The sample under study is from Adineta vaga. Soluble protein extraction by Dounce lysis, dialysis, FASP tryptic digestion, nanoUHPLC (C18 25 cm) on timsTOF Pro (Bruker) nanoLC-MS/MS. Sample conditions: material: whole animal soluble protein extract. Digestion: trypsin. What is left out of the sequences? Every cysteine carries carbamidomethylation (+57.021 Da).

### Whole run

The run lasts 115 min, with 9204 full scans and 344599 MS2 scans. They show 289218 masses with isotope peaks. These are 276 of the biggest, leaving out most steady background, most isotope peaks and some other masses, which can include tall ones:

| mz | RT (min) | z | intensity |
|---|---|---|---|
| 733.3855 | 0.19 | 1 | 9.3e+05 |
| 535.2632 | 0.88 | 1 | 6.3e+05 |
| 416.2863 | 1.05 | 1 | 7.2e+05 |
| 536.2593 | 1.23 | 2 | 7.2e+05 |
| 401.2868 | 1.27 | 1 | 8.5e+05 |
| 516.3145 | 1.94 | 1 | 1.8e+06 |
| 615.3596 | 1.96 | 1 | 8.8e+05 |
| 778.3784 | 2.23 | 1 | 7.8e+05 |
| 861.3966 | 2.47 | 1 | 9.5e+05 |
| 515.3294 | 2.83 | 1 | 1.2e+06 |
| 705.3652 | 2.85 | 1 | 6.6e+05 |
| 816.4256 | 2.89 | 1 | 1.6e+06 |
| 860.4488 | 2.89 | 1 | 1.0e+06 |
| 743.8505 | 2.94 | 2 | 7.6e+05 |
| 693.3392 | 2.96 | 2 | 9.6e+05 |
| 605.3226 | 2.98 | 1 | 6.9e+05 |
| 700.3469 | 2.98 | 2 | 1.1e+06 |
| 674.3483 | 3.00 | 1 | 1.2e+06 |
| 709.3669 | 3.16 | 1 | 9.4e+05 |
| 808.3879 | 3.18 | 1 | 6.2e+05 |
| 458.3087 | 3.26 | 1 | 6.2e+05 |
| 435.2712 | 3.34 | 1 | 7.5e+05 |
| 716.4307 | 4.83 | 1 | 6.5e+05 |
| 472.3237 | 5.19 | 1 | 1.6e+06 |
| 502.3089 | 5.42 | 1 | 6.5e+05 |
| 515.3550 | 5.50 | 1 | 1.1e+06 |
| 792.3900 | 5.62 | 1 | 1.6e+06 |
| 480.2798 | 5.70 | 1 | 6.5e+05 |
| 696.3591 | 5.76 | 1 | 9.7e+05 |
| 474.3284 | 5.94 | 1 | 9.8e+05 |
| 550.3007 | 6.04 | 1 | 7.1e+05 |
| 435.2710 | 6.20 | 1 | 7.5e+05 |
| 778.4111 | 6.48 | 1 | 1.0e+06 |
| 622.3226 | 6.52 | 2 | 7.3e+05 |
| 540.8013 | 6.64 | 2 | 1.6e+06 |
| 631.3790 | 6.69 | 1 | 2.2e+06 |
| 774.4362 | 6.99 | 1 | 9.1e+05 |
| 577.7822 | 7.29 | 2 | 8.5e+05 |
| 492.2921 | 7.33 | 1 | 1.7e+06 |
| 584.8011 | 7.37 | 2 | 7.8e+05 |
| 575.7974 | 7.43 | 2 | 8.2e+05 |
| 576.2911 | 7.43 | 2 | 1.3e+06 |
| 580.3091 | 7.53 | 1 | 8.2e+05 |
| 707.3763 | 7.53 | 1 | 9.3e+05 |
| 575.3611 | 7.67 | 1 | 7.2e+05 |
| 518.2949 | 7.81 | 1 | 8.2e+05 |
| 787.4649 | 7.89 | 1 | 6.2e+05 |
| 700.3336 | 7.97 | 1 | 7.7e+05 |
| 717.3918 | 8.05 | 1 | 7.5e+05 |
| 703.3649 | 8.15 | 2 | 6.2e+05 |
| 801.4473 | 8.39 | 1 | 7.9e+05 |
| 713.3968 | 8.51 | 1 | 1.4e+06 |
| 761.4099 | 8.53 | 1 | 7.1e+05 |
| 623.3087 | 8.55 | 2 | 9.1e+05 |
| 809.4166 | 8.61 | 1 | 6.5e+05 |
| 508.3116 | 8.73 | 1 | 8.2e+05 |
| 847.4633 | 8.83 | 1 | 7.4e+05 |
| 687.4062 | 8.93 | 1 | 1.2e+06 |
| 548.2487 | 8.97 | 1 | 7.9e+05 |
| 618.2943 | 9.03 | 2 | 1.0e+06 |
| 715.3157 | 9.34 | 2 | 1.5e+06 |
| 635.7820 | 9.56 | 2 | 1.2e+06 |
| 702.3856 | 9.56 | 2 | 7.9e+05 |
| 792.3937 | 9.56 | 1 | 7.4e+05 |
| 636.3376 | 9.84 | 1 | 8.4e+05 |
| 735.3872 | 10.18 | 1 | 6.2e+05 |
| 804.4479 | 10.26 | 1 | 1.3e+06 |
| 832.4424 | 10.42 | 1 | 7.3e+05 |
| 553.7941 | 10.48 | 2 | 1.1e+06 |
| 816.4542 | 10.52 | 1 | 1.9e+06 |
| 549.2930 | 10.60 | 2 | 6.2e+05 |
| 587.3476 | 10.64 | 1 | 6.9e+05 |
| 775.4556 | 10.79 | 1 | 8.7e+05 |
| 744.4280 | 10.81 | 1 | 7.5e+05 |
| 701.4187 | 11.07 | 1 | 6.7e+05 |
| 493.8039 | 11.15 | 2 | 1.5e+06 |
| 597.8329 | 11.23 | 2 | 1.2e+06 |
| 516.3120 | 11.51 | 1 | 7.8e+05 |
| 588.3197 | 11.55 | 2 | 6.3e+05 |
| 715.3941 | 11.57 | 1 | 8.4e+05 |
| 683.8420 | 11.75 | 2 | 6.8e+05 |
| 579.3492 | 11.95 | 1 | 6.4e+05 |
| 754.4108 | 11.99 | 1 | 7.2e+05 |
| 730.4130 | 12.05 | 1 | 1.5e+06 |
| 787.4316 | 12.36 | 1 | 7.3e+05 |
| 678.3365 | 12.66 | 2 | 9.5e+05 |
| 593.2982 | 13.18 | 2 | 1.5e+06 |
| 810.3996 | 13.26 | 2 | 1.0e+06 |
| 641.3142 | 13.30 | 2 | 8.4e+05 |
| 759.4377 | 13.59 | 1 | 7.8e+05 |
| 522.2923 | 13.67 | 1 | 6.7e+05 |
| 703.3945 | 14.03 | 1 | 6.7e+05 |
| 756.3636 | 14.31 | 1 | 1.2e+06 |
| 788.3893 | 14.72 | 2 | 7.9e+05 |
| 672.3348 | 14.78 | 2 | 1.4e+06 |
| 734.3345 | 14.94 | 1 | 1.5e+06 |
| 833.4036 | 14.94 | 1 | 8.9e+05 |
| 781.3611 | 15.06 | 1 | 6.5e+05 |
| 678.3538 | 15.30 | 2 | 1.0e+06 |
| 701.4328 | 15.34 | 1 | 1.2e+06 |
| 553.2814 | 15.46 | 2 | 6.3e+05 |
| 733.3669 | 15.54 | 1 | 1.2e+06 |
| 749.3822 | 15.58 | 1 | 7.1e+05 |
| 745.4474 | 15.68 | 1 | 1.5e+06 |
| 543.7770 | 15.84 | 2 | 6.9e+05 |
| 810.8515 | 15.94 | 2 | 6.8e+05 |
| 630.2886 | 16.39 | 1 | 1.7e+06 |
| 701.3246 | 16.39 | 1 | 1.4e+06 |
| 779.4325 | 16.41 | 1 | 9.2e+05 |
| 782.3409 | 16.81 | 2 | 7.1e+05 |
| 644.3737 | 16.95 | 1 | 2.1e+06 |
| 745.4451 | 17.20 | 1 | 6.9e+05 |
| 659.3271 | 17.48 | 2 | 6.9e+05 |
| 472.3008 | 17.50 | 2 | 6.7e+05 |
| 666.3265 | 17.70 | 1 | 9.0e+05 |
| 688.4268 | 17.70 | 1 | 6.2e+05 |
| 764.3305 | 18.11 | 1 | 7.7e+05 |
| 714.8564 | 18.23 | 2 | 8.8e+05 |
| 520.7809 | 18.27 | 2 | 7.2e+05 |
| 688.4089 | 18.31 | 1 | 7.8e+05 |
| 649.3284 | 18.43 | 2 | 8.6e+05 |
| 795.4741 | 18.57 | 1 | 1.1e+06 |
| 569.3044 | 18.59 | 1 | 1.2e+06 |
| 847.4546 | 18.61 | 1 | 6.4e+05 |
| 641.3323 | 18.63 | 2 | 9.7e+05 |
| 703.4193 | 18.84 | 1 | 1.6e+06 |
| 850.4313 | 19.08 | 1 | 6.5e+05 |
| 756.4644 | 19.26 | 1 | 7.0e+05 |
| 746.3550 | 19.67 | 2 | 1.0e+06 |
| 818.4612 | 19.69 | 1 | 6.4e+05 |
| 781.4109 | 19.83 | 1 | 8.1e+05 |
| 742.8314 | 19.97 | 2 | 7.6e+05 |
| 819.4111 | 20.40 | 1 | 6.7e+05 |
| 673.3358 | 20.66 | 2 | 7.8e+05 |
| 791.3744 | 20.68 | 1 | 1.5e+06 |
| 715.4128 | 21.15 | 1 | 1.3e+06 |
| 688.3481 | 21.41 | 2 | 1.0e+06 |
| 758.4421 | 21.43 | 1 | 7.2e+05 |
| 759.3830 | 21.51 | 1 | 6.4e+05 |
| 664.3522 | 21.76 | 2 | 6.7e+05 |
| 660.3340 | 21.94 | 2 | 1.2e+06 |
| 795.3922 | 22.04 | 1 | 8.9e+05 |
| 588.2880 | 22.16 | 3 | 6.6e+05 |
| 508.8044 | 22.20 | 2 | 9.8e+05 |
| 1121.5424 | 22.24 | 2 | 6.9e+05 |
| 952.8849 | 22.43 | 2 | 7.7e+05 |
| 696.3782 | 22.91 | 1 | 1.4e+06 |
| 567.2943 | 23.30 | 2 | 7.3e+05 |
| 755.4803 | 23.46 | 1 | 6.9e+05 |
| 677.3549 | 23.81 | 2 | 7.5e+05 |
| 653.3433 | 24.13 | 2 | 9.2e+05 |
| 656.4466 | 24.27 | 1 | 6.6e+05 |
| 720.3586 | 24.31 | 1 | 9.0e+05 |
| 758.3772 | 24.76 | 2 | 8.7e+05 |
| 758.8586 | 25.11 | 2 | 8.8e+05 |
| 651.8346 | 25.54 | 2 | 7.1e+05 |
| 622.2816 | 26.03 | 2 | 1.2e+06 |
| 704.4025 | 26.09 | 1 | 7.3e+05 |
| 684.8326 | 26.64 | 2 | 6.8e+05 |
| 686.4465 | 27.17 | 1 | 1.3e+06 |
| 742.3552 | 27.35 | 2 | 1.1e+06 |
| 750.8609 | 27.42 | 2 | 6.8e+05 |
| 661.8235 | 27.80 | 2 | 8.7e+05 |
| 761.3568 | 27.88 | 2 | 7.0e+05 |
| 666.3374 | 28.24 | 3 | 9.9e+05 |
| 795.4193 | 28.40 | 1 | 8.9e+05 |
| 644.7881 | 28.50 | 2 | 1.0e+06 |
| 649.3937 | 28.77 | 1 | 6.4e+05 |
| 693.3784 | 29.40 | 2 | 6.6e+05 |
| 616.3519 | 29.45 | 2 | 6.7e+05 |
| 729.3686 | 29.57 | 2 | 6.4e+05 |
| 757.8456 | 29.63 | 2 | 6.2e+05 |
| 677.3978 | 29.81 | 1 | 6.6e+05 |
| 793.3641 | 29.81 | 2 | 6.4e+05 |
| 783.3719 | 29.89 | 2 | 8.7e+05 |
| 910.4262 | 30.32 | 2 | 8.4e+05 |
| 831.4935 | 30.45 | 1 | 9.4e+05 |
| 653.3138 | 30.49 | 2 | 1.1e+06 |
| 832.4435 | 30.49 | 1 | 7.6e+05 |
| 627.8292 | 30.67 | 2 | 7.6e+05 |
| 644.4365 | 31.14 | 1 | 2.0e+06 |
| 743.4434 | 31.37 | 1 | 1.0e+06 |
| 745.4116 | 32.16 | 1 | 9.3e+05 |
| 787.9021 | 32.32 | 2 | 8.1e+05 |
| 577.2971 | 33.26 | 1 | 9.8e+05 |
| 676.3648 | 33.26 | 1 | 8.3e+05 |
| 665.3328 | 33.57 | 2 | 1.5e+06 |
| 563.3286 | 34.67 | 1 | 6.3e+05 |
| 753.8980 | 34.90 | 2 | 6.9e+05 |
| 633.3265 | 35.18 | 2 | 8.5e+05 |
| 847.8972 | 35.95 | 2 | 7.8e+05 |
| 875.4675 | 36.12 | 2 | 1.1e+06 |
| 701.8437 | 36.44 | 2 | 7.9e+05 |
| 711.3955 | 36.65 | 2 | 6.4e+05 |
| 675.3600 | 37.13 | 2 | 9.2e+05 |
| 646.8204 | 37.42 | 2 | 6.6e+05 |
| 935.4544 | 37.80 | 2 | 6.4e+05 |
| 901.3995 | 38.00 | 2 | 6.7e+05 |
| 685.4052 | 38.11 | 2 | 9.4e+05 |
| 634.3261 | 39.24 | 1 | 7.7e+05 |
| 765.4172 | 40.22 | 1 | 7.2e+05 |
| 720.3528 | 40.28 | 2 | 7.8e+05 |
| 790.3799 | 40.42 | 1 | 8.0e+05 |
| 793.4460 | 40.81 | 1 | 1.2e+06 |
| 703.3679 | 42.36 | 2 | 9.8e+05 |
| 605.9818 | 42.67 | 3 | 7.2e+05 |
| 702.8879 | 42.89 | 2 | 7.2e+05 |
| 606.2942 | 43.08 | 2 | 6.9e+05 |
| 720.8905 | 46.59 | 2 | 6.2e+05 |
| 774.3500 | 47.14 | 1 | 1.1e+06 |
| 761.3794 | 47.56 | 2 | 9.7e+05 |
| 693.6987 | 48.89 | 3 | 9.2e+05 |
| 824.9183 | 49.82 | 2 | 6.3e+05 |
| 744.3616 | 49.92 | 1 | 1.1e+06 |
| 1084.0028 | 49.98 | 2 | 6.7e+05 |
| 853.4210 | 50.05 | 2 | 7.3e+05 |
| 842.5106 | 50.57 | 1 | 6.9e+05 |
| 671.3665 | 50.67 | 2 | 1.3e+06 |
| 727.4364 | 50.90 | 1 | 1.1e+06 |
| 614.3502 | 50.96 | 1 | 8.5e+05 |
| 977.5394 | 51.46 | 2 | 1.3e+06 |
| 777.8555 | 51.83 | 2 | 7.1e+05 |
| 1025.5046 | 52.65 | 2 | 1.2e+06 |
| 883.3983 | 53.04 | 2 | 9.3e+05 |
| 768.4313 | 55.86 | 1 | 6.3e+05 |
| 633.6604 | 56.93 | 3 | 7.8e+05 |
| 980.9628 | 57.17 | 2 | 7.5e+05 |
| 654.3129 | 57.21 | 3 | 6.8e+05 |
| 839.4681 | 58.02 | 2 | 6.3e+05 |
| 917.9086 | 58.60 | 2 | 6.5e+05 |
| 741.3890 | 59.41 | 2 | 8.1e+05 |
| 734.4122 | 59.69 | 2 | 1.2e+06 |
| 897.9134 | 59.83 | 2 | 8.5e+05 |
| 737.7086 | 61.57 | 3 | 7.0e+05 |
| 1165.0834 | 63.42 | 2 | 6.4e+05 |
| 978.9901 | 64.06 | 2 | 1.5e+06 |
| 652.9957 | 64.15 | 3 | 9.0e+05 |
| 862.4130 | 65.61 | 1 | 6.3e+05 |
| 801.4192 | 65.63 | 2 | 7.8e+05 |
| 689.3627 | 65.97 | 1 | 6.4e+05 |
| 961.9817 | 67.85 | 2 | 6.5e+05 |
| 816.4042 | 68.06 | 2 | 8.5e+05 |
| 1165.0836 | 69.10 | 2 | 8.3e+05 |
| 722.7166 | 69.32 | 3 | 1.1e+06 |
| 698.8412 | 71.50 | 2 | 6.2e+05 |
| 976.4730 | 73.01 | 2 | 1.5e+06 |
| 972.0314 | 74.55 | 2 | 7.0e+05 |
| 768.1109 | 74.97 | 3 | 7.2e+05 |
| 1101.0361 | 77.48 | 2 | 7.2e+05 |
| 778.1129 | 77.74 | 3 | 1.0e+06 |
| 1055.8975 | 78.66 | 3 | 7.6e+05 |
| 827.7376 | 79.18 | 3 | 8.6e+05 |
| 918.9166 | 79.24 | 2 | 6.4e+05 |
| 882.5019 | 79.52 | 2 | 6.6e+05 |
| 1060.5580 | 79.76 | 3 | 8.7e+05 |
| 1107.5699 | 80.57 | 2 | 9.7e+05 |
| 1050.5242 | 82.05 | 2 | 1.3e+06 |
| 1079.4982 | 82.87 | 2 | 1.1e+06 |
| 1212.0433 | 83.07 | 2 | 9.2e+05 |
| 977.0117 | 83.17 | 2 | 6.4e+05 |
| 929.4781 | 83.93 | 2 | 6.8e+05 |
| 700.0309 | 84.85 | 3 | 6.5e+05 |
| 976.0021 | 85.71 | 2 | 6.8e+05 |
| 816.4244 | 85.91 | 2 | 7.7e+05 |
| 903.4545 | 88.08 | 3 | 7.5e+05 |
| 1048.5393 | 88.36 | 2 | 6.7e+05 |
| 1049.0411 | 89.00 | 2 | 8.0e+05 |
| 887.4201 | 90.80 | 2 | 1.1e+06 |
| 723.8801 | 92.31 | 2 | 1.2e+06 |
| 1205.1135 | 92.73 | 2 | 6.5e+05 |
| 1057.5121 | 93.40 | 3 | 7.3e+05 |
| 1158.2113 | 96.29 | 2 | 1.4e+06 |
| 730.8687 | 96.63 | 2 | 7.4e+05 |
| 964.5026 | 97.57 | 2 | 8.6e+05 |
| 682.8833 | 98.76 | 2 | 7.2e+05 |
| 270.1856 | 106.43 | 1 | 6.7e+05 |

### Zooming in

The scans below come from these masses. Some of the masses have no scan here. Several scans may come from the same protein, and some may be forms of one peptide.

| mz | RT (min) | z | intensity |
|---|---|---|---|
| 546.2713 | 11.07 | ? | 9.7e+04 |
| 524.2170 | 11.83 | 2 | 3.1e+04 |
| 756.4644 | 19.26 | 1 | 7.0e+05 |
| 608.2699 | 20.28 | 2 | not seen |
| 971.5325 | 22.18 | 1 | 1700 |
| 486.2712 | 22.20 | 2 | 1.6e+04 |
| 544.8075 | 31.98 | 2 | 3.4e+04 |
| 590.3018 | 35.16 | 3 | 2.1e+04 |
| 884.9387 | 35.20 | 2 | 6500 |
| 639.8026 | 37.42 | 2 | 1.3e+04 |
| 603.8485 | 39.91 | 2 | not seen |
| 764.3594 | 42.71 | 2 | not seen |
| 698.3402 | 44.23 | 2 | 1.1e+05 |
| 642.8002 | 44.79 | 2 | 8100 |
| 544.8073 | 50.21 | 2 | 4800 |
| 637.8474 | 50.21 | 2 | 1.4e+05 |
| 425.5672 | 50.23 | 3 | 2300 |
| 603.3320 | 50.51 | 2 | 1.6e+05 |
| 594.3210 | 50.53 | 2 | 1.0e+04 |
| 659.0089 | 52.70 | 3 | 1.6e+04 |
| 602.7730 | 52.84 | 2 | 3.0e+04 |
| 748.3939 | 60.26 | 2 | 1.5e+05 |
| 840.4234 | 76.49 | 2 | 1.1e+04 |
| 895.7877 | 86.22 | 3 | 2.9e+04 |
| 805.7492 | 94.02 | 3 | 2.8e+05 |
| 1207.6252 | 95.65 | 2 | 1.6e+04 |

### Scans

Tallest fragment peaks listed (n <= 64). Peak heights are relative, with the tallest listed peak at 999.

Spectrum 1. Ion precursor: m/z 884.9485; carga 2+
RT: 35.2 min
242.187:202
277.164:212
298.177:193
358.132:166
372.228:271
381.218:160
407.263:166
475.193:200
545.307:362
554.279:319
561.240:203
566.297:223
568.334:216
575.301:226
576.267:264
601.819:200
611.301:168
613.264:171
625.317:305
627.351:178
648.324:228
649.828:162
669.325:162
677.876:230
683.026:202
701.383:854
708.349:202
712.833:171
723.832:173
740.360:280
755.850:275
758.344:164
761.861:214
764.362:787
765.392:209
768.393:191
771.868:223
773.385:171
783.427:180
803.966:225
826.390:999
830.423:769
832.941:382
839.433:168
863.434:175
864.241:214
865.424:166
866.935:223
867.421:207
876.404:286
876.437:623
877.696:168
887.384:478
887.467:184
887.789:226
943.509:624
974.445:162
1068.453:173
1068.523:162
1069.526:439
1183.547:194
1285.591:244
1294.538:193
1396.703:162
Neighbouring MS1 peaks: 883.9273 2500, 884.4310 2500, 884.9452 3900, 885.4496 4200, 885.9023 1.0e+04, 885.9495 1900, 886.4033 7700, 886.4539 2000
First choice: unidentified

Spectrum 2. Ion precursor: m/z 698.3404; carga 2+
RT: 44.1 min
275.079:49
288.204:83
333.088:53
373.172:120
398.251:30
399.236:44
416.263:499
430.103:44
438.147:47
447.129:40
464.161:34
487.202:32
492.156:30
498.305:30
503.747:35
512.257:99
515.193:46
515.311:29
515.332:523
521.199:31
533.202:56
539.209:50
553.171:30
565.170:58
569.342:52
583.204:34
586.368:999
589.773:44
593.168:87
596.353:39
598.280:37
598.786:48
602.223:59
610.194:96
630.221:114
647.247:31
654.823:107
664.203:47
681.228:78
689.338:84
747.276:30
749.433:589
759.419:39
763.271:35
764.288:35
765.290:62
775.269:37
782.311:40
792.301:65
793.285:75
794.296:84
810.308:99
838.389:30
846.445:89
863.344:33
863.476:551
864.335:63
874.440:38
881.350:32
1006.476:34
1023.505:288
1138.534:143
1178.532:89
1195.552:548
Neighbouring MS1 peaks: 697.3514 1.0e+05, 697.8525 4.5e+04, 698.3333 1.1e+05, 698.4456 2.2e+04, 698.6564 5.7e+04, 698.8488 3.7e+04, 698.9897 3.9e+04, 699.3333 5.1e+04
First choice: SLGDCNYAVQLR
Assignment confidence: confident, 99%
Source protein: Vitellogenin domain-containing protein (XAT740_LOCUS3252, A0A813TAS0, Adineta ricciae)
Peaks accounted for: CN internal 275.079; y2 288.204; GDC internal 333.088; b4 373.172; y3-H2O 398.251; y3-NH3 399.236; y3 416.263; CNY internal 438.147; GDCN internal 447.129; y4-NH3 498.305; y8-NH3 2+ 503.747; y8 2+ 512.257; b5-H2O 515.193; y4 515.332; b5 533.202; DCNY internal 553.171; y5-NH3 569.342; y5 586.368; y10-NH3 2+ 589.773; y10 2+ 598.280; y10 2+ M+1 598.786; b6-NH3 630.221; b6 647.247; y11 2+ 654.823; precursor-H2O 2+ 689.338; y6 749.433; a7 782.311; b7-H2O 792.301; b7-NH3 793.285; b7 810.308; y7-NH3 846.445; b8-H2O 863.344; y7 863.476; b8 881.350; y8-NH3 1006.476; y8 1023.505; y9 1138.534; y10-NH3 1178.532; y10 1195.552

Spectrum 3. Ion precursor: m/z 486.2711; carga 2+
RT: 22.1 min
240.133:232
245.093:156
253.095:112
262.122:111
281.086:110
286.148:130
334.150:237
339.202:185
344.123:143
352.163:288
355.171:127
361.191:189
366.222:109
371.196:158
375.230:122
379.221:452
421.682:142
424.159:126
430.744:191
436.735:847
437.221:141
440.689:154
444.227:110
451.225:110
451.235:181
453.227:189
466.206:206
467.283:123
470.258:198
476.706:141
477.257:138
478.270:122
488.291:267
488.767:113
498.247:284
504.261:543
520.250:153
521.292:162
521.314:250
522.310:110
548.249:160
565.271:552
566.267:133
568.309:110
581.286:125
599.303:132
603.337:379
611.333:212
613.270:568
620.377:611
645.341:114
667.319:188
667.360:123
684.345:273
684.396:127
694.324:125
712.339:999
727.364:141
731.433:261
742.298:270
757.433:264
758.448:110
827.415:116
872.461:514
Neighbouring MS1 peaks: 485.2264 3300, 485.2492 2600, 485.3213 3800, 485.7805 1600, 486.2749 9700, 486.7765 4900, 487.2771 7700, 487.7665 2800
First choice: VDHVNFIK
Assignment confidence: confident, 99%
Source protein: Vitellogenin domain-containing protein (XAT740_LOCUS3252, A0A813TAS0, Adineta ricciae)
Peaks accounted for: b3-H2O 334.150; b3 352.163; y6 2+ 379.221; y7 2+ 436.735; b4 451.225; DHVN internal 466.206; precursor-H2O 2+ 477.257; HVNF internal 498.247; y4 521.314; b5-NH3 548.249; b5 565.271; y5 620.377; a6 684.345; b6-H2O 694.324; b6 712.339; y6 757.433; y7 872.461

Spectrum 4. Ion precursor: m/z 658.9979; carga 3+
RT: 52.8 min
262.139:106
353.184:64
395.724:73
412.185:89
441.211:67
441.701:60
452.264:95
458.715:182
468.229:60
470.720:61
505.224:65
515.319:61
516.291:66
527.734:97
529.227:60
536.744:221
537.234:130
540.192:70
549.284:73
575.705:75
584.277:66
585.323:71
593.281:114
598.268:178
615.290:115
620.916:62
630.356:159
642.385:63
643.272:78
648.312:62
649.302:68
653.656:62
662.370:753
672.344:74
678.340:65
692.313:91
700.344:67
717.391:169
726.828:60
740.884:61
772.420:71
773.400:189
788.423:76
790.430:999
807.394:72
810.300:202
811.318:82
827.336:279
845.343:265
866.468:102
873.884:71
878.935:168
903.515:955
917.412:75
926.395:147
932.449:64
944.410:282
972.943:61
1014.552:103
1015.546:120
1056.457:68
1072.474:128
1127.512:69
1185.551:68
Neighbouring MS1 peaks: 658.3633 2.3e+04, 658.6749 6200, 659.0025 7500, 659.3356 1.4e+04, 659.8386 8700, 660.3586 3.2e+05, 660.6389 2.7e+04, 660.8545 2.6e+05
First choice: EDGKWNS(+27.99)LNLQSTLVDK
Assignment confidence: doubtful, 35%
Not ruled out: other (leaning, 65%)
Source protein: a variant or close relative of Vitellogenin domain-containing protein (XAT740_LOCUS3252, A0A813TAS0, Adineta ricciae), if the peptide is right
Peaks accounted for: y2 262.139; y7 2+ 395.724; b4-H2O 412.185; y8 2+ 452.264; b8-H2O 2+ 470.720; b9-H2O 2+ 527.734; b9 2+ 536.744; b10-H2O 2+ 584.277; b10 2+ 593.281; b5-H2O 598.268; b11-H2O 2+ 648.312; y6 662.370; b12-NH3 2+ 692.313; y7-H2O 772.420; y13 2+ 773.400; y7 790.430; b7-H2O 827.336; b7 845.343; y8 903.515; b9 1072.474; b10 1185.551

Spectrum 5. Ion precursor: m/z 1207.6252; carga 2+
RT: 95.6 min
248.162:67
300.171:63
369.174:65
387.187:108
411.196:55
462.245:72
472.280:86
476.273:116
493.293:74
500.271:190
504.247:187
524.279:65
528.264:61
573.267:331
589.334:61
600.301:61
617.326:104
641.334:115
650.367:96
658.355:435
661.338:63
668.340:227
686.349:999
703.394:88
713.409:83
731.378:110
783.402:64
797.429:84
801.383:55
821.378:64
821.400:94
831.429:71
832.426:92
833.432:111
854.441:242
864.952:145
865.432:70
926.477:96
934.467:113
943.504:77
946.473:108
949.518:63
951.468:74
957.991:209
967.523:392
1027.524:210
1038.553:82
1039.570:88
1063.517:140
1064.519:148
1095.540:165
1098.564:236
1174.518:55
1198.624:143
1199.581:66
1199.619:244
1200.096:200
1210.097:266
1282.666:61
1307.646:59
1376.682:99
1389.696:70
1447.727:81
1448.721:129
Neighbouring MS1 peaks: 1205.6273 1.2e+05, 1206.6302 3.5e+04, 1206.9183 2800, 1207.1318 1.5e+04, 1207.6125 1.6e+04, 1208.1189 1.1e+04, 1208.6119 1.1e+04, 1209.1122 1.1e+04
First choice: EFNLLNAQTTALATEFQYAIR
Assignment confidence: fairly confident, 90%
Source protein: a variant or close relative of Vitellogenin domain-containing protein (XAT740_LOCUS3252, A0A813TAS0, Adineta ricciae)
Peaks accounted for: b4 504.247; a5 589.334; b5-NH3 600.301; b5 617.326; y5 650.367; b6 731.378; y6 797.429; y15-H2O 2+ 833.432; y7 926.477; y8 1027.524; y9 1098.564; precursor-H2O 2+ 1198.624; y11 1282.666

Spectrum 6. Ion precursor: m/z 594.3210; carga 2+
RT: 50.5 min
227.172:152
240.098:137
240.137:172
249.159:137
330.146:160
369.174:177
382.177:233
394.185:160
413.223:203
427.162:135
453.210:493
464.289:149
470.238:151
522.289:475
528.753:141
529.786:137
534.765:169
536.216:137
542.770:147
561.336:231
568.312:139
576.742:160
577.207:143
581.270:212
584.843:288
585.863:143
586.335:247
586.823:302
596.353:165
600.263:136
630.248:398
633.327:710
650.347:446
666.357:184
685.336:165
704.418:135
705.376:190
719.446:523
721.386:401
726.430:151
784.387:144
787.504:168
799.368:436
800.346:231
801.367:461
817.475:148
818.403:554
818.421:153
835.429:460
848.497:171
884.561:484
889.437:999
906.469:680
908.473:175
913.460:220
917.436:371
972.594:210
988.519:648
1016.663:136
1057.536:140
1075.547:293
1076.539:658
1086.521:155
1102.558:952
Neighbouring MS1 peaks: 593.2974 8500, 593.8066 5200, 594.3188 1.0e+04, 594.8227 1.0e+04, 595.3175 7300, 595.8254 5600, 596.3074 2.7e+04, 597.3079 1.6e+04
First choice: LS(-18.01)VANAQFDLK
Assignment confidence: fairly confident, 85%
Not ruled out: other (doubtful, 15%)
Source protein: Vitellogenin domain-containing protein (XAT740_LOCUS3252, A0A813TAS0, Adineta ricciae)
Peaks accounted for: y4 522.289; y5-NH3 633.327; y5 650.347; b7 666.357; y6 721.386; y7-NH3 818.403; y7 835.429; y8-NH3 889.437; y8 906.469; y9-NH3 988.519; y10-NH3 1057.536

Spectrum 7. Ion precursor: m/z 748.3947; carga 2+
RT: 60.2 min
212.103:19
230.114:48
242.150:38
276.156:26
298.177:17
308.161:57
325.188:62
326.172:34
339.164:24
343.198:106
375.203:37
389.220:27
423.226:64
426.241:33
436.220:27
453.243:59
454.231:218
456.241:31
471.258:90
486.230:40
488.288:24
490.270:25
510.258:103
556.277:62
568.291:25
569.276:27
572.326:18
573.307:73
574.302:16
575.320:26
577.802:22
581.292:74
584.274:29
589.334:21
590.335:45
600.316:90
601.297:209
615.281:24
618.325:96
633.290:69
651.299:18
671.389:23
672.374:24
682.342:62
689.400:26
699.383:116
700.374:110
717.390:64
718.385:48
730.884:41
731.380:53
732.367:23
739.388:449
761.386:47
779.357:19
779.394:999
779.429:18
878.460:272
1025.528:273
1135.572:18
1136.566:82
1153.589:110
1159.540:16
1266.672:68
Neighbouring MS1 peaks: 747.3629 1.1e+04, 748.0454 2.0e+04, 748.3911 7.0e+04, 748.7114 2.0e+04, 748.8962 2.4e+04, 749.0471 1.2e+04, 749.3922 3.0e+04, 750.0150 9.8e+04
First choice: QTLQFVPTATFDK
Assignment confidence: confident, 99%
Source protein: Vitellogenin domain-containing protein (XAT740_LOCUS3252, A0A813TAS0, Adineta ricciae)
Peaks accounted for: b2-H2O 212.103; b2 230.114; LQ internal 242.150; VPT internal 298.177; b3-H2O 325.188; b3-NH3 326.172; b3 343.198; QFV internal 375.203; LQF internal 389.220; b4-H2O 453.243; b4-NH3 454.231; b4 471.258; LQFV internal 488.288; TLQF internal 490.270; y4 510.258; y10-H2O 2+ 568.291; y5 581.292; b5-H2O 600.316; b5-NH3 601.297; b5 618.325; PTATFD internal 633.290; y6 682.342; a6 689.400; b6-H2O 699.383; b6-NH3 700.374; b6 717.390; precursor-H2O 2+ 739.388; y7-H2O 761.386; y7 779.394; y8 878.460; y9 1025.528; y10-H2O 1135.572; y10-NH3 1136.566; y10 1153.589; y11 1266.672

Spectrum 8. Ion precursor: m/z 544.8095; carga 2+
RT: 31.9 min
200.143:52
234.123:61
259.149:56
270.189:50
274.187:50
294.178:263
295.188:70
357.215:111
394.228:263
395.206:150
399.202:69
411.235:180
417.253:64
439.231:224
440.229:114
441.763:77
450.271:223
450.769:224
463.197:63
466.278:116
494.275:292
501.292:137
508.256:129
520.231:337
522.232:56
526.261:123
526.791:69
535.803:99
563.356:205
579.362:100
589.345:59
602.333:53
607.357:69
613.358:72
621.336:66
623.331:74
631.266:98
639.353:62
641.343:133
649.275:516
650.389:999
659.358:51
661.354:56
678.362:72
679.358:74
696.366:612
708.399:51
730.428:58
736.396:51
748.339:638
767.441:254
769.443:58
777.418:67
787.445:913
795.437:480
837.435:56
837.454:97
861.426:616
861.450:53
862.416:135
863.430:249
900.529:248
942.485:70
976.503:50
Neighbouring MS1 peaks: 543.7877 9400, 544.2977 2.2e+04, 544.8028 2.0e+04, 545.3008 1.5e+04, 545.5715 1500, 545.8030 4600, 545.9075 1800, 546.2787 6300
First choice: STLHSLGVFK
Assignment confidence: confident, 99%
Source protein: a variant or close relative of Vitellogenin domain-containing protein (XAT740_LOCUS3252, A0A813TAS0, Adineta ricciae)
Peaks accounted for: y2 294.178; SLGV internal 357.215; y7 2+ 394.228; HSLG internal 395.206; a4 411.235; LGVF internal 417.253; b4 439.231; y8-H2O 2+ 441.763; y4 450.271; y8 2+ 450.769; y9 2+ 501.292; b5-H2O 508.256; b5 526.261; precursor-H2O 2+ 535.803; y5 563.356; b6-H2O 621.336; b6 639.353; y6 650.389; b7-H2O 678.362; b7 696.366; a8 767.441; y7-H2O 769.443; b8-H2O 777.418; y7 787.445; b8 795.437; y8 900.529

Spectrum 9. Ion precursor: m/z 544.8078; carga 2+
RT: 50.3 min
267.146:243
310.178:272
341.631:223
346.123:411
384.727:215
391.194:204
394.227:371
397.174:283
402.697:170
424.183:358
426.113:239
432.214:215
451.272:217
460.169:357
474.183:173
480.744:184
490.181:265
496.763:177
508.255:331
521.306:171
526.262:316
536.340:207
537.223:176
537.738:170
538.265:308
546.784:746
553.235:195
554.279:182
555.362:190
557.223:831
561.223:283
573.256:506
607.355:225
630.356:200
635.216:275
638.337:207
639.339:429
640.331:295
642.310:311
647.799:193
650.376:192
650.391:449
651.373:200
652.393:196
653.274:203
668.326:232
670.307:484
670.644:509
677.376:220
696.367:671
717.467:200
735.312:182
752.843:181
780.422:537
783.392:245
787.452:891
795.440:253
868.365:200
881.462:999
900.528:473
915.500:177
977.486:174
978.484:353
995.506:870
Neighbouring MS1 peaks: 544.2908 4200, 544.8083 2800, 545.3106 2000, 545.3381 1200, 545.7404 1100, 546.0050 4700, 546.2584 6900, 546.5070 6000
Same precursor as scan 8, but 18 min later. The peaks in common include that scan's b5, b6, b7, b8, y6, y7, y7 2+ and y8.
First choice: STLHSLGVFK
Assignment confidence: confident, 99%
Source protein: a variant or close relative of Vitellogenin domain-containing protein (XAT740_LOCUS3252, A0A813TAS0, Adineta ricciae)
Peaks accounted for: y7 2+ 394.227; b5-H2O 508.255; b5 526.262; b6 639.339; y6 650.391; b7 696.367; y7 787.452; b8 795.440; y8 900.528

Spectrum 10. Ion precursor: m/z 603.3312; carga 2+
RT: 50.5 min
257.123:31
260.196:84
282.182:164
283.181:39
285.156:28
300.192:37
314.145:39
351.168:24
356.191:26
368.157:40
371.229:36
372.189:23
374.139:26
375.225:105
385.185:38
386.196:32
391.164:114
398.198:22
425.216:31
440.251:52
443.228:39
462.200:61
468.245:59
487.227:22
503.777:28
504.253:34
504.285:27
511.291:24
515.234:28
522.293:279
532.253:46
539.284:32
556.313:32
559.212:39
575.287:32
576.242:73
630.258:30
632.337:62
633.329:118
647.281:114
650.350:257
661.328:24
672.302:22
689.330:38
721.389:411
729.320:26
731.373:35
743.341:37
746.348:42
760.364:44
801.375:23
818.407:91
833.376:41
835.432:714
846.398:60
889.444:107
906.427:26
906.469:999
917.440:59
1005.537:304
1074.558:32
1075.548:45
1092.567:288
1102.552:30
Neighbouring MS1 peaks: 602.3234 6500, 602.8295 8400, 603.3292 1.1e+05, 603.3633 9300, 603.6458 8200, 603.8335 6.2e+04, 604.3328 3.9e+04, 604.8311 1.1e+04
Against scan 6, this peptide measures about 18.02 Da heavier. The peaks in common include that scan's y4, y5, y6, y7 and y8.
First choice: LSVANAQFDLK
Assignment confidence: confident, 99%
Source protein: Vitellogenin domain-containing protein (XAT740_LOCUS3252, A0A813TAS0, Adineta ricciae)
Peaks accounted for: ANA internal 257.123; y2 260.196; b3-H2O 282.182; VAN internal 285.156; b3 300.192; NAQ internal 314.145; VANA internal 356.191; b4 371.229; SVAN internal 372.189; y3 375.225; ANAQ internal 385.185; QFD internal 391.164; AQFD internal 462.200; b5-NH3 468.245; y4-H2O 504.285; y4 522.293; b6-NH3 539.284; b6 556.313; y5-H2O 632.337; y5-NH3 633.329; y5 650.350; y6 721.389; y7-NH3 818.407; y7 835.432; y8-NH3 889.444; y8 906.469; y9 1005.537; y10-H2O 1074.558; y10-NH3 1075.548; y10 1092.567

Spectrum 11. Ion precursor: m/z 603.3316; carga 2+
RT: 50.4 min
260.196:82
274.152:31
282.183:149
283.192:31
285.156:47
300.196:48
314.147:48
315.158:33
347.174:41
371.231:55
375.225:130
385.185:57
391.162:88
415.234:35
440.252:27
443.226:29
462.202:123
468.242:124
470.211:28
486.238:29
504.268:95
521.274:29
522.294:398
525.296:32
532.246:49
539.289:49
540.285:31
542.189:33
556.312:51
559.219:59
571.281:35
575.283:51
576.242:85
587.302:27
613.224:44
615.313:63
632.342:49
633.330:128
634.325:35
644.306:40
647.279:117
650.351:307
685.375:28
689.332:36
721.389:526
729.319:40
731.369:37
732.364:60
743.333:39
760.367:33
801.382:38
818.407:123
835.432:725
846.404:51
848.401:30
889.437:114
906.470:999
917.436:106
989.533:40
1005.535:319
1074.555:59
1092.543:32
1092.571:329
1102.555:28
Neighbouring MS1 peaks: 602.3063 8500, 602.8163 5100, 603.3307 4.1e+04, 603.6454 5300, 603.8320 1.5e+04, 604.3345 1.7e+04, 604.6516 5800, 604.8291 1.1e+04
Same precursor as scan 10 and at about the same time. The peaks in common include that scan's y3, y4, y5, y6, y7, y8, y9 and y10.
First choice: LSVANAQFDLK
Assignment confidence: confident, 99%
Source protein: Vitellogenin domain-containing protein (XAT740_LOCUS3252, A0A813TAS0, Adineta ricciae)
Peaks accounted for: y2 260.196; b3-H2O 282.183; VAN internal 285.156; b3 300.196; NAQ internal 314.147; AQF internal 347.174; b4 371.231; y3 375.225; ANAQ internal 385.185; QFD internal 391.162; AQFD internal 462.202; b5-NH3 468.242; y4 522.294; b6-NH3 539.289; b6 556.312; y5-H2O 632.342; y5-NH3 633.330; y5 650.351; y6 721.389; y7-NH3 818.407; y7 835.432; y8-NH3 889.437; y8 906.470; y9 1005.535; y10-H2O 1074.555; y10 1092.571

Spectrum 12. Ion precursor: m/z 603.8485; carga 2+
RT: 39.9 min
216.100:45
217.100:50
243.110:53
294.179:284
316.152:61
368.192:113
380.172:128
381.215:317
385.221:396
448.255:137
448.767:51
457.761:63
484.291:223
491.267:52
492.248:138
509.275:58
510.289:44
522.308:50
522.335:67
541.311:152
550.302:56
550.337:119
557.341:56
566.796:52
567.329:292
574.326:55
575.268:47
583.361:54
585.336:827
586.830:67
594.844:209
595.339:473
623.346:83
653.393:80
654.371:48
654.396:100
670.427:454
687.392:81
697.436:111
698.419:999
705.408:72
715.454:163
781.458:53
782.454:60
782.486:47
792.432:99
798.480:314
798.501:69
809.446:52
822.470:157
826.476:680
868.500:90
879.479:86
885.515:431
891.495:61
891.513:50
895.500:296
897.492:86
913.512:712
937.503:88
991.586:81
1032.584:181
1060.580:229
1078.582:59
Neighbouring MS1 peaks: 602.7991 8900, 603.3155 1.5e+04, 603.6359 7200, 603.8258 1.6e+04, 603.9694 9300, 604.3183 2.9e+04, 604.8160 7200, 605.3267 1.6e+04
First choice: RLDVTIQSFK
Assignment confidence: confident, 99%
Source protein: Protein FAM98A (XAT740_LOCUS16309, A0A814LA04, Adineta ricciae)
Peaks accounted for: QS internal 216.100; y2 294.179; DVT internal 316.152; b3-NH3 368.192; y3 381.215; b3 385.221; b8-H2O 2+ 448.255; b4 484.291; y4-H2O 491.267; y4-NH3 492.248; y4 509.275; a5 557.341; b5-H2O 567.329; b5 585.336; precursor-H2O 2+ 594.844; precursor-NH3 2+ 595.339; a6 670.427; b6 698.419; a7 798.480; b7-NH3 809.446; y7 822.470; b7 826.476; a8 885.515; b8-H2O 895.500; b8 913.512; y8 937.503; y9-H2O 1032.584; b9 1060.580

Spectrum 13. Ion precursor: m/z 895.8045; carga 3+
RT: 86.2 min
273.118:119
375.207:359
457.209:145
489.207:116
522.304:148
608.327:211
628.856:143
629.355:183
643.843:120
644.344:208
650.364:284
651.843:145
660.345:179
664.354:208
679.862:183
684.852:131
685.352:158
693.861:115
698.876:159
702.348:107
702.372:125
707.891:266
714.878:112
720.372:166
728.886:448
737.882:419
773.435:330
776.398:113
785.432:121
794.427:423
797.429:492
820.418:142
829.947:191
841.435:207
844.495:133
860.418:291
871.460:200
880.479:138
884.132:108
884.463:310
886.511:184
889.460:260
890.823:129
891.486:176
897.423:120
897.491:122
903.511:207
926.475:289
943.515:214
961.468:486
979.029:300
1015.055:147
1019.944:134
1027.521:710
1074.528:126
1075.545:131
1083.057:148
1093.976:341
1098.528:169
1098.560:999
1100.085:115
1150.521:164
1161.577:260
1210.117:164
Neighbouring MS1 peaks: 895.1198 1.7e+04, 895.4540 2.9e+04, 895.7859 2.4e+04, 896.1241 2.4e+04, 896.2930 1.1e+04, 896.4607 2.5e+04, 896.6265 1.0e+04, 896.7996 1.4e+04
First choice: TRE(+14.02)FNLLNAQTTALATEFQYAIR
Assignment confidence: doubtful, 20%
Not ruled out: TR(+14.02)EFNLLNAQTTALATEFQYAIR (doubtful, 15%); other (leaning, 65%)
Source protein: a variant or close relative of Vitellogenin domain-containing protein (XAT740_LOCUS3252, A0A813TAS0, Adineta ricciae), if the peptide is right
Fragments explained for the first candidate: y4 522.304; y5 650.364; b11 2+ 651.843; b12-NH3 2+ 693.861; b12 2+ 702.372; b13-H2O 2+ 728.886; b13 2+ 737.882; b14-H2O 2+ 785.432; b14 2+ 794.427; y6 797.429; b15 2+ 829.947; b7-NH3 871.460; b16 2+ 880.479; y7 926.475; y8 1027.521; y9 1098.560

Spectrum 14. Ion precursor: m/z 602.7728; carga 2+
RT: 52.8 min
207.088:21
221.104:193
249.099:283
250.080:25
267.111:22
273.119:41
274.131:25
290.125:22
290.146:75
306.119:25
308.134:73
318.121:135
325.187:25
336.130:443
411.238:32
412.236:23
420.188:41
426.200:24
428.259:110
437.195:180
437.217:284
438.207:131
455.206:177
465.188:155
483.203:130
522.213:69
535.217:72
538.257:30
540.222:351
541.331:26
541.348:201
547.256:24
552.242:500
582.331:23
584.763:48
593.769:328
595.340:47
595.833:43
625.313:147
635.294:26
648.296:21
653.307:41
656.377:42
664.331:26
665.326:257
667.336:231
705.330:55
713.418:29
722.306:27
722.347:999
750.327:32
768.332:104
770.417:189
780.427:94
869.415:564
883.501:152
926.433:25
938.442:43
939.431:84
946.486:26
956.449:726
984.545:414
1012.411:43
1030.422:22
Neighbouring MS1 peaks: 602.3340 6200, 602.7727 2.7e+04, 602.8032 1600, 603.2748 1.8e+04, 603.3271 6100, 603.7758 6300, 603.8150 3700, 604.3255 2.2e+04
First choice: not identified

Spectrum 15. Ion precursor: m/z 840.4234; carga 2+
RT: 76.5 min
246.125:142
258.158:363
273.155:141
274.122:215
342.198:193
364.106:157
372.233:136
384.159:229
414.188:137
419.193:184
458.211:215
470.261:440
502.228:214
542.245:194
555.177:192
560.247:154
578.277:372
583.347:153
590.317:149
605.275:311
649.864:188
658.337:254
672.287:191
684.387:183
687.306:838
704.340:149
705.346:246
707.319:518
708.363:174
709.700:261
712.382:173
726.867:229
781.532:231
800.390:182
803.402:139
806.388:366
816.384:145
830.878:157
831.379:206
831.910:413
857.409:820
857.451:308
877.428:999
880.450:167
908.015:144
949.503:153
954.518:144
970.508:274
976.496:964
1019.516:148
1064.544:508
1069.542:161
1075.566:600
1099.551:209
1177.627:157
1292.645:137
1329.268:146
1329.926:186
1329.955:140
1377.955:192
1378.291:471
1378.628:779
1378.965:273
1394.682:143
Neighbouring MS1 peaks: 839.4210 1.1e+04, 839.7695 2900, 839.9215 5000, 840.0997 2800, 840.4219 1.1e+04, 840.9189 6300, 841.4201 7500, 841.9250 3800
First choice: WVDGFVVAVEADSSAK
Assignment confidence: confident, 99%
Source protein: Vitellogenin domain-containing protein (XAT740_LOCUS3252, A0A813TAS0, Adineta ricciae)
Peaks accounted for: a2 258.158; VDGF internal 419.193; b4 458.211; y6 578.277; b5 605.275; b6 704.340; y7 707.319; b7 803.402; y8 806.388; precursor-NH3 2+ 831.910; y9 877.428; y10 976.496; y11 1075.566; y14 1394.682

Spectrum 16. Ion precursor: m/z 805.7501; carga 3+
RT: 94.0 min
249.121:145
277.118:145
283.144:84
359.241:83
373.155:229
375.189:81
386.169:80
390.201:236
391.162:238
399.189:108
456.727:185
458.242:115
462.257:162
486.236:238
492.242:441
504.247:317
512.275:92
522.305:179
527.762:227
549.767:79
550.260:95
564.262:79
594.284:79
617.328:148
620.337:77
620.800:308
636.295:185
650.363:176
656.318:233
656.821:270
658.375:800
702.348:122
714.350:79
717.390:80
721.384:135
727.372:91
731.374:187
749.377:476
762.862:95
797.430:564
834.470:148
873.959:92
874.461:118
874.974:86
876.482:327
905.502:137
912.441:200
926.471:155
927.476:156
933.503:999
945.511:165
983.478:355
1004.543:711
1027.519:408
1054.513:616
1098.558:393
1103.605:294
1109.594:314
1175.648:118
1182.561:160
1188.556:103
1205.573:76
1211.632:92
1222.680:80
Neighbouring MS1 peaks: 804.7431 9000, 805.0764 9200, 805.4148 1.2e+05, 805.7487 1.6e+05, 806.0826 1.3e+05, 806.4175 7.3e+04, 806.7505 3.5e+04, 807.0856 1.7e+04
First choice: EFNLLNAQTTALATEFQYAIR as its M+1 isotope
Assignment confidence: fairly confident, 90%
Not ruled out: EFNLLNAQ(+0.98)TTALATEFQYAIR (doubtful, 5%)
Source protein: a variant or close relative of Vitellogenin domain-containing protein (XAT740_LOCUS3252, A0A813TAS0, Adineta ricciae)
Fragments explained for the first candidate: a2 249.121; b2 277.118; y3 359.241; b3-H2O 373.155; b3 391.162; b4-H2O 486.236; b4 504.247; y4 522.305; b5 617.328; y5 650.363; b6-NH3 714.350; b6 731.374; y6 797.430; y7 926.471; y7 M+1 927.476; y8 1027.519; y9 1098.558; y10 1211.632

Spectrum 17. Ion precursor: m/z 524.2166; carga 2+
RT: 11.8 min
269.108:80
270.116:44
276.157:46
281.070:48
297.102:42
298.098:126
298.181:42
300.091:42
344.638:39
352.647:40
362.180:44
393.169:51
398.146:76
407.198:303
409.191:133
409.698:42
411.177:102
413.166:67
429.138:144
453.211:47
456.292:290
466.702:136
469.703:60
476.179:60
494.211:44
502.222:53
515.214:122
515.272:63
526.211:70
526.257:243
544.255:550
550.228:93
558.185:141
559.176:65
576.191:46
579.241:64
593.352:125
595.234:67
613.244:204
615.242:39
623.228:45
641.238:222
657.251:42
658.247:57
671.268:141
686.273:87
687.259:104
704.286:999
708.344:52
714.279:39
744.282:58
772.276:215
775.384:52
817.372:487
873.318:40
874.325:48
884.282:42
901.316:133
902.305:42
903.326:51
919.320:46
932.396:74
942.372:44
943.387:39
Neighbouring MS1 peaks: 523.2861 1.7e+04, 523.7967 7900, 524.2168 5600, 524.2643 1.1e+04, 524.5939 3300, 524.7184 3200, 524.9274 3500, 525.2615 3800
First choice: DDLCHMEK
Assignment confidence: confident, 99%
Source protein: Protein FAM98A (XAT740_LOCUS16309, A0A814LA04, Adineta ricciae)
Peaks accounted for: HM internal 269.108; y2 276.157; CH internal 298.098; y5 2+ 352.647; y3 407.198; y6 2+ 409.191; CHM internal 429.138; y7 2+ 466.702; precursor-H2O 2+ 515.214; DLCH internal 526.211; y4 544.255; a5 613.244; b5-H2O 623.228; b5 641.238; y5-H2O 686.273; y5-NH3 687.259; y5 704.286; a6 744.282; b6 772.276; y6 817.372; a7 873.318; b7 901.316; y7 932.396

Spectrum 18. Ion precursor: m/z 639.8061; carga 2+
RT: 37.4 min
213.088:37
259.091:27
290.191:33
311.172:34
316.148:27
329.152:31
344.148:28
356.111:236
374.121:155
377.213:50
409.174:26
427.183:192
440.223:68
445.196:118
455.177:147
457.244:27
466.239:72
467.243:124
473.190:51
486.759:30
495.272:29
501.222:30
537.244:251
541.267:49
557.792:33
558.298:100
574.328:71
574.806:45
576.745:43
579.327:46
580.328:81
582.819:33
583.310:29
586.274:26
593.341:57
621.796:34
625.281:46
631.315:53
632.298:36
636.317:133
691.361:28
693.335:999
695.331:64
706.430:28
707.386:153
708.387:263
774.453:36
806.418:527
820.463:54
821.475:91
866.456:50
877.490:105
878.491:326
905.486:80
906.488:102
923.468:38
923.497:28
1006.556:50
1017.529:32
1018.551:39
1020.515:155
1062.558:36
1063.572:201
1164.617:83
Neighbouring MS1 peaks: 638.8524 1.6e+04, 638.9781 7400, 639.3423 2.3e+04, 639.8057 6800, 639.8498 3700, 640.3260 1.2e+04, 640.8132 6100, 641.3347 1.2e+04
First choice: EEDVLGVCTTR
Assignment confidence: confident, 99%
Source protein: Vitellogenin domain-containing protein (XAT740_LOCUS3252, A0A813TAS0, Adineta ricciae)
Peaks accounted for: b2 259.091; EDV internal 344.148; b3-H2O 356.111; b3 374.121; y3 377.213; a4 445.196; b4-H2O 455.177; b4 473.190; y4 537.244; b5 586.274; b6-H2O 625.281; y5 636.317; y6 693.335; y7 806.418; y8 905.486; y9 1020.515
Further peaks fit a co-eluting peptide: ITGQGLQIQYR (2+), giving b5 457.244; y3 466.239; y4 579.327; y5 707.386; y6 820.463; y7 877.490

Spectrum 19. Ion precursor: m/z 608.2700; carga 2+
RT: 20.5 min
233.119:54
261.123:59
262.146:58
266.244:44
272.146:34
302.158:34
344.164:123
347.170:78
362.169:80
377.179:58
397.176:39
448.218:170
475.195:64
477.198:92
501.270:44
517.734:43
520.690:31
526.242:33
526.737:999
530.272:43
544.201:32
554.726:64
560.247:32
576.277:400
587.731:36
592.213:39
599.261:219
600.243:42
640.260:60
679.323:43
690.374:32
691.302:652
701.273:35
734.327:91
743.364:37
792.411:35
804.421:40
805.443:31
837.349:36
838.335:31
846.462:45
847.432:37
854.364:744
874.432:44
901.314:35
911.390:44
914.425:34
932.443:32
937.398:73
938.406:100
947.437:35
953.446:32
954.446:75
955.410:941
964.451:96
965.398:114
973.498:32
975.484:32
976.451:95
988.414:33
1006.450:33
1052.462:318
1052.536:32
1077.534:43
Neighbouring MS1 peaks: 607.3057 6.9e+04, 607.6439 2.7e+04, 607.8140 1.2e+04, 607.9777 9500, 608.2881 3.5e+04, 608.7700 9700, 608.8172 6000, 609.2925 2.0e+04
First choice: YPTYS(+27.99)QASDR
Assignment confidence: fairly confident, 90%
Source protein: a variant or close relative of Vitellogenin domain-containing protein (XAT740_LOCUS3252, A0A813TAS0, Adineta ricciae)
Peaks accounted for: b2 261.123; b3-H2O 344.164; b3 362.169; y3 377.179; y4 448.218; PTYS(+27.99) internal 477.198; y9-H2O 2+ 517.734; y9 2+ 526.737; y5 576.277; precursor-H2O 2+ 599.261; b5 640.260; y6 691.302; y7 854.364; y8-H2O 937.398; y8 955.410; y9 1052.462

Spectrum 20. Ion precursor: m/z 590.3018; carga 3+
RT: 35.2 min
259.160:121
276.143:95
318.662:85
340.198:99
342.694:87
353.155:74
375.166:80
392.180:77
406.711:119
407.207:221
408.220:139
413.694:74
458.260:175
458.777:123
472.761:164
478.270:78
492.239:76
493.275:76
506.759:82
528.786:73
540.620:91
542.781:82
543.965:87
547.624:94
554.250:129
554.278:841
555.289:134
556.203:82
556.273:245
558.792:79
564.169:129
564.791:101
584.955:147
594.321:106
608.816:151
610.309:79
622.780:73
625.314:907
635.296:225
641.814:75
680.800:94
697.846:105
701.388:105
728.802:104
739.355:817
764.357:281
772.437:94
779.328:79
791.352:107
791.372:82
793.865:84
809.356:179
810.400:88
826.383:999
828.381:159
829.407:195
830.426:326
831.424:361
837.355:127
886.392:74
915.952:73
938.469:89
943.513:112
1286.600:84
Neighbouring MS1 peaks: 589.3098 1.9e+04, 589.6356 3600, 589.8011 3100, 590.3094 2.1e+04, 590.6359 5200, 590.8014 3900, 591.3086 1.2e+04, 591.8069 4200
First choice: LKDKTDEISNAFMT(+27.99)K
Assignment confidence: doubtful, 35%
Not ruled out: other (leaning, 65%)
Source protein: Protein FAM98A (XAT740_LOCUS16309, A0A814LA04, Adineta ricciae), if the peptide is right
Peaks accounted for: b7-H2O 2+ 406.711; b7-NH3 2+ 407.207; y7 2+ 413.694; y12-H2O 2+ 697.846; b6 701.388; y6 739.355; y13 2+ 764.357; y7-NH3 809.356; y7 826.383; b7 830.426; b8 943.513

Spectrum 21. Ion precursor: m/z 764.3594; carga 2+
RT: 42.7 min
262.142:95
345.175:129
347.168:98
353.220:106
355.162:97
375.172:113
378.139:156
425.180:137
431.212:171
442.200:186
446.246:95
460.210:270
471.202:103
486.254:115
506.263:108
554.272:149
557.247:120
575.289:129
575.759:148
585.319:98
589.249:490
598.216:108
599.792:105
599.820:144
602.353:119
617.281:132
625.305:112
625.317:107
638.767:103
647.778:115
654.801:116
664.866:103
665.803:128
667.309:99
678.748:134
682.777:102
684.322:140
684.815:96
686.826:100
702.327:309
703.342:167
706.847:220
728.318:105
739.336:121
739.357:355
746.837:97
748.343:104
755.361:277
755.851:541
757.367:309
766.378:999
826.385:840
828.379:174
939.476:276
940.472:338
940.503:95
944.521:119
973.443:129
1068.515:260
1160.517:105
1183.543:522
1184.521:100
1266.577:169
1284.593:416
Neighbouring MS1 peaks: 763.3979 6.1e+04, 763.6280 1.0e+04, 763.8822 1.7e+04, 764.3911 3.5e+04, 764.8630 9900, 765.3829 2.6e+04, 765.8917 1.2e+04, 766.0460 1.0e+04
First choice: DKTDEISNAFMT(+27.99)K
Assignment confidence: fairly confident, 85%
Not ruled out: other (doubtful, 15%)
Source protein: Protein FAM98A (XAT740_LOCUS16309, A0A814LA04, Adineta ricciae)
Peaks accounted for: b3 345.175; b4-H2O 442.200; b4 460.210; y4 554.272; b5 589.249; y5 625.305; b6-H2O 684.322; b6 702.327; y12 2+ 706.847; y6 739.357; precursor-H2O 2+ 755.361; precursor-NH3 2+ 755.851; y7 826.385; y8 939.476; y9 1068.515; y10 1183.543; y11-H2O 1266.577; y11 1284.593

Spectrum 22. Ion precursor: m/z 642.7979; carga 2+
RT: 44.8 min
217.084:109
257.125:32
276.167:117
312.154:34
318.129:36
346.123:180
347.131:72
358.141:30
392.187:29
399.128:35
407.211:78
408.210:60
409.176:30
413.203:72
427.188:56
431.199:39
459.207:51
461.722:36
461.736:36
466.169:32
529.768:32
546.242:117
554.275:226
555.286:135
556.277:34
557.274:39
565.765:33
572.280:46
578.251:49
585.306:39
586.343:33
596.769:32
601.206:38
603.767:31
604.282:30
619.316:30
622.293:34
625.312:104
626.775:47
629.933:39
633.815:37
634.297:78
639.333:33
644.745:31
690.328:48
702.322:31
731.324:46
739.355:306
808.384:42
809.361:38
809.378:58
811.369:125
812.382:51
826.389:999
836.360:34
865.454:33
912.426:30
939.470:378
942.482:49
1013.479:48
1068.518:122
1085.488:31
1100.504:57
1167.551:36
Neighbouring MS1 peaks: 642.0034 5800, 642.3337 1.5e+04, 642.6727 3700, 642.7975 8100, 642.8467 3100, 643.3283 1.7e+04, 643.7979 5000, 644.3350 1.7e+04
Compared with scan 21, the neutral mass is about 243.12 Da lighter. The peaks in common include scan 21's y4, y5, y6, y7, y8 and y9. Shifted by that mass: that scan's b4 to 217.084 (b2 here), b5 to 346.123 (b3 here), b6 to 459.207 (b4 here).
First choice: TDEISNAFMT(+27.99)K
Assignment confidence: fairly confident, 85%
Not ruled out: other (doubtful, 15%)
Source protein: Protein FAM98A (XAT740_LOCUS16309, A0A814LA04, Adineta ricciae)
Peaks accounted for: b2 217.084; a3 318.129; b3 346.123; b4 459.207; y8-NH3 2+ 461.722; b5 546.242; y4 554.275; y5 625.312; precursor-NH3 2+ 634.297; b7 731.324; y6 739.355; y7-H2O 808.384; y7-NH3 809.361; y7 826.389; y8 939.470; y9 1068.518

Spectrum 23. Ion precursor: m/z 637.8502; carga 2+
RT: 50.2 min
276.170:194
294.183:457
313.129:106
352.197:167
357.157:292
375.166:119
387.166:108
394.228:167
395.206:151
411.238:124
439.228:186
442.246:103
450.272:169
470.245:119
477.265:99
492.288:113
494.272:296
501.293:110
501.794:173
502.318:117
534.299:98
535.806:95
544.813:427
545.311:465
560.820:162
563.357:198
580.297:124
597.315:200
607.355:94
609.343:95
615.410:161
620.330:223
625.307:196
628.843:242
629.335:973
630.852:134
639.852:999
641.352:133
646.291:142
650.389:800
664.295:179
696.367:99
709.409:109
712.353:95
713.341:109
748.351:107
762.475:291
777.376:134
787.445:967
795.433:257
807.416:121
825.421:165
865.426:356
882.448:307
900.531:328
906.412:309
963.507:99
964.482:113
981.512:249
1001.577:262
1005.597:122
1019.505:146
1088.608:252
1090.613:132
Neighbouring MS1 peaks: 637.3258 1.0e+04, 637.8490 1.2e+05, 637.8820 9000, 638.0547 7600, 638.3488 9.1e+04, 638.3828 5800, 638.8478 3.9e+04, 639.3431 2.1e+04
Compared with scan 8, the neutral mass is about 186.08 Da heavier. Recurring here: scan 8's y2, y4, y5, y6, y7, y7 2+, y8 and y9 2+. Shifted by that mass: scan 8's b4 to 625.307 (b5 here), b5 to 712.353 (b6 here), b6 to 825.421 (b7 here), b7 to 882.448 (b8 here), b8 to 981.512 (b9 here).
First choice: WSTLHSLGVFK
Assignment confidence: confident, 99%
Source protein: a variant or close relative of Vitellogenin domain-containing protein (XAT740_LOCUS3252, A0A813TAS0, Adineta ricciae)
Peaks accounted for: y2-H2O 276.170; y2 294.183; TLH internal 352.197; b3-H2O 357.157; b3 375.166; y7 2+ 394.228; HSLG internal 395.206; STLH internal 439.228; y4 450.272; b4-H2O 470.245; y9-H2O 2+ 492.288; y9 2+ 501.293; y10-H2O 2+ 535.806; y10 2+ 544.813; y10 2+ M+1 545.311; y5 563.357; a5 597.315; b5 625.307; precursor-H2O 2+ 628.843; precursor-NH3 2+ 629.335; y6 650.389; b6 712.353; y7 787.445; b7-H2O 807.416; b7 825.421; b8 882.448; y8 900.531; b9-H2O 963.507; b9 981.512; y9 1001.577; y10 1088.608

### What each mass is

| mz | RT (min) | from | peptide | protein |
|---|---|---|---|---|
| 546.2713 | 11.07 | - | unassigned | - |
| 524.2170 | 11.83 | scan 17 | DDLCHMEK | Protein FAM98A (A0A814LA04) |
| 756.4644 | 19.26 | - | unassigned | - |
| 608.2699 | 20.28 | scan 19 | YPTYS(+27.99)QASDR | a variant or close relative of Vitellogenin domain-containing protein (A0A813TAS0) |
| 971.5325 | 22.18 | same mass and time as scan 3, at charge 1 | VDHVNFIK | Vitellogenin domain-containing protein (A0A813TAS0) |
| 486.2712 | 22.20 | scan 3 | VDHVNFIK | Vitellogenin domain-containing protein (A0A813TAS0) |
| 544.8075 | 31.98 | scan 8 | STLHSLGVFK | a variant or close relative of Vitellogenin domain-containing protein (A0A813TAS0) |
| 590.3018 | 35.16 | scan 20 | LKDKTDEISNAFMT(+27.99)K (only a guess) | Protein FAM98A (A0A814LA04), if the peptide is right |
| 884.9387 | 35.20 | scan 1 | unassigned | - |
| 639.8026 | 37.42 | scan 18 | EEDVLGVCTTR | Vitellogenin domain-containing protein (A0A813TAS0) |
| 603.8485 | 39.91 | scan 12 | RLDVTIQSFK | Protein FAM98A (A0A814LA04) |
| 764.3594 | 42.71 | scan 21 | DKTDEISNAFMT(+27.99)K | Protein FAM98A (A0A814LA04) |
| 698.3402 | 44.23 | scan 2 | SLGDCNYAVQLR | Vitellogenin domain-containing protein (A0A813TAS0) |
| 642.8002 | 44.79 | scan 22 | TDEISNAFMT(+27.99)K | Protein FAM98A (A0A814LA04) |
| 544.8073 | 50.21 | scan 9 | STLHSLGVFK | a variant or close relative of Vitellogenin domain-containing protein (A0A813TAS0) |
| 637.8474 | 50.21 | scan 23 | WSTLHSLGVFK | a variant or close relative of Vitellogenin domain-containing protein (A0A813TAS0) |
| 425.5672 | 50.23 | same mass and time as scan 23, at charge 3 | WSTLHSLGVFK | a variant or close relative of Vitellogenin domain-containing protein (A0A813TAS0) |
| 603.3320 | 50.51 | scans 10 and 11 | LSVANAQFDLK | Vitellogenin domain-containing protein (A0A813TAS0) |
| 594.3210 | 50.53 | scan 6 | LS(-18.01)VANAQFDLK | Vitellogenin domain-containing protein (A0A813TAS0) |
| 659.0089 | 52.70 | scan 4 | EDGKWNS(+27.99)LNLQSTLVDK (only a guess) | a variant or close relative of Vitellogenin domain-containing protein (A0A813TAS0), if the peptide is right |
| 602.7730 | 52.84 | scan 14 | unassigned | - |
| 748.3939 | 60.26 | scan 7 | QTLQFVPTATFDK | Vitellogenin domain-containing protein (A0A813TAS0) |
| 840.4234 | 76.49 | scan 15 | WVDGFVVAVEADSSAK | Vitellogenin domain-containing protein (A0A813TAS0) |
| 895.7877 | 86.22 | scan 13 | TRE(+14.02)FNLLNAQTTALATEFQYAIR (only a guess) | a variant or close relative of Vitellogenin domain-containing protein (A0A813TAS0), if the peptide is right |
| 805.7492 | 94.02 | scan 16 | EFNLLNAQTTALATEFQYAIR as its M+1 isotope | a variant or close relative of Vitellogenin domain-containing protein (A0A813TAS0) |
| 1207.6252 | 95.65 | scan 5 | EFNLLNAQTTALATEFQYAIR | a variant or close relative of Vitellogenin domain-containing protein (A0A813TAS0) |

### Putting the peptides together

- Scans 2, 3, 5, 6, 7, 8, 9, 10, 11, 15, 16, 18, 19 and 23: 10 peptides of Vitellogenin domain-containing protein (XAT740_LOCUS3252, A0A813TAS0, Adineta ricciae) or of its close relatives. Scans 4 and 13 may belong here too.
- Scans 12, 17, 21 and 22: 4 peptides of Protein FAM98A (XAT740_LOCUS16309, A0A814LA04, Adineta ricciae). These scans cover residues 230-239, 246-258 and 278-285 of its 452 residues. Scan 20 may belong here too.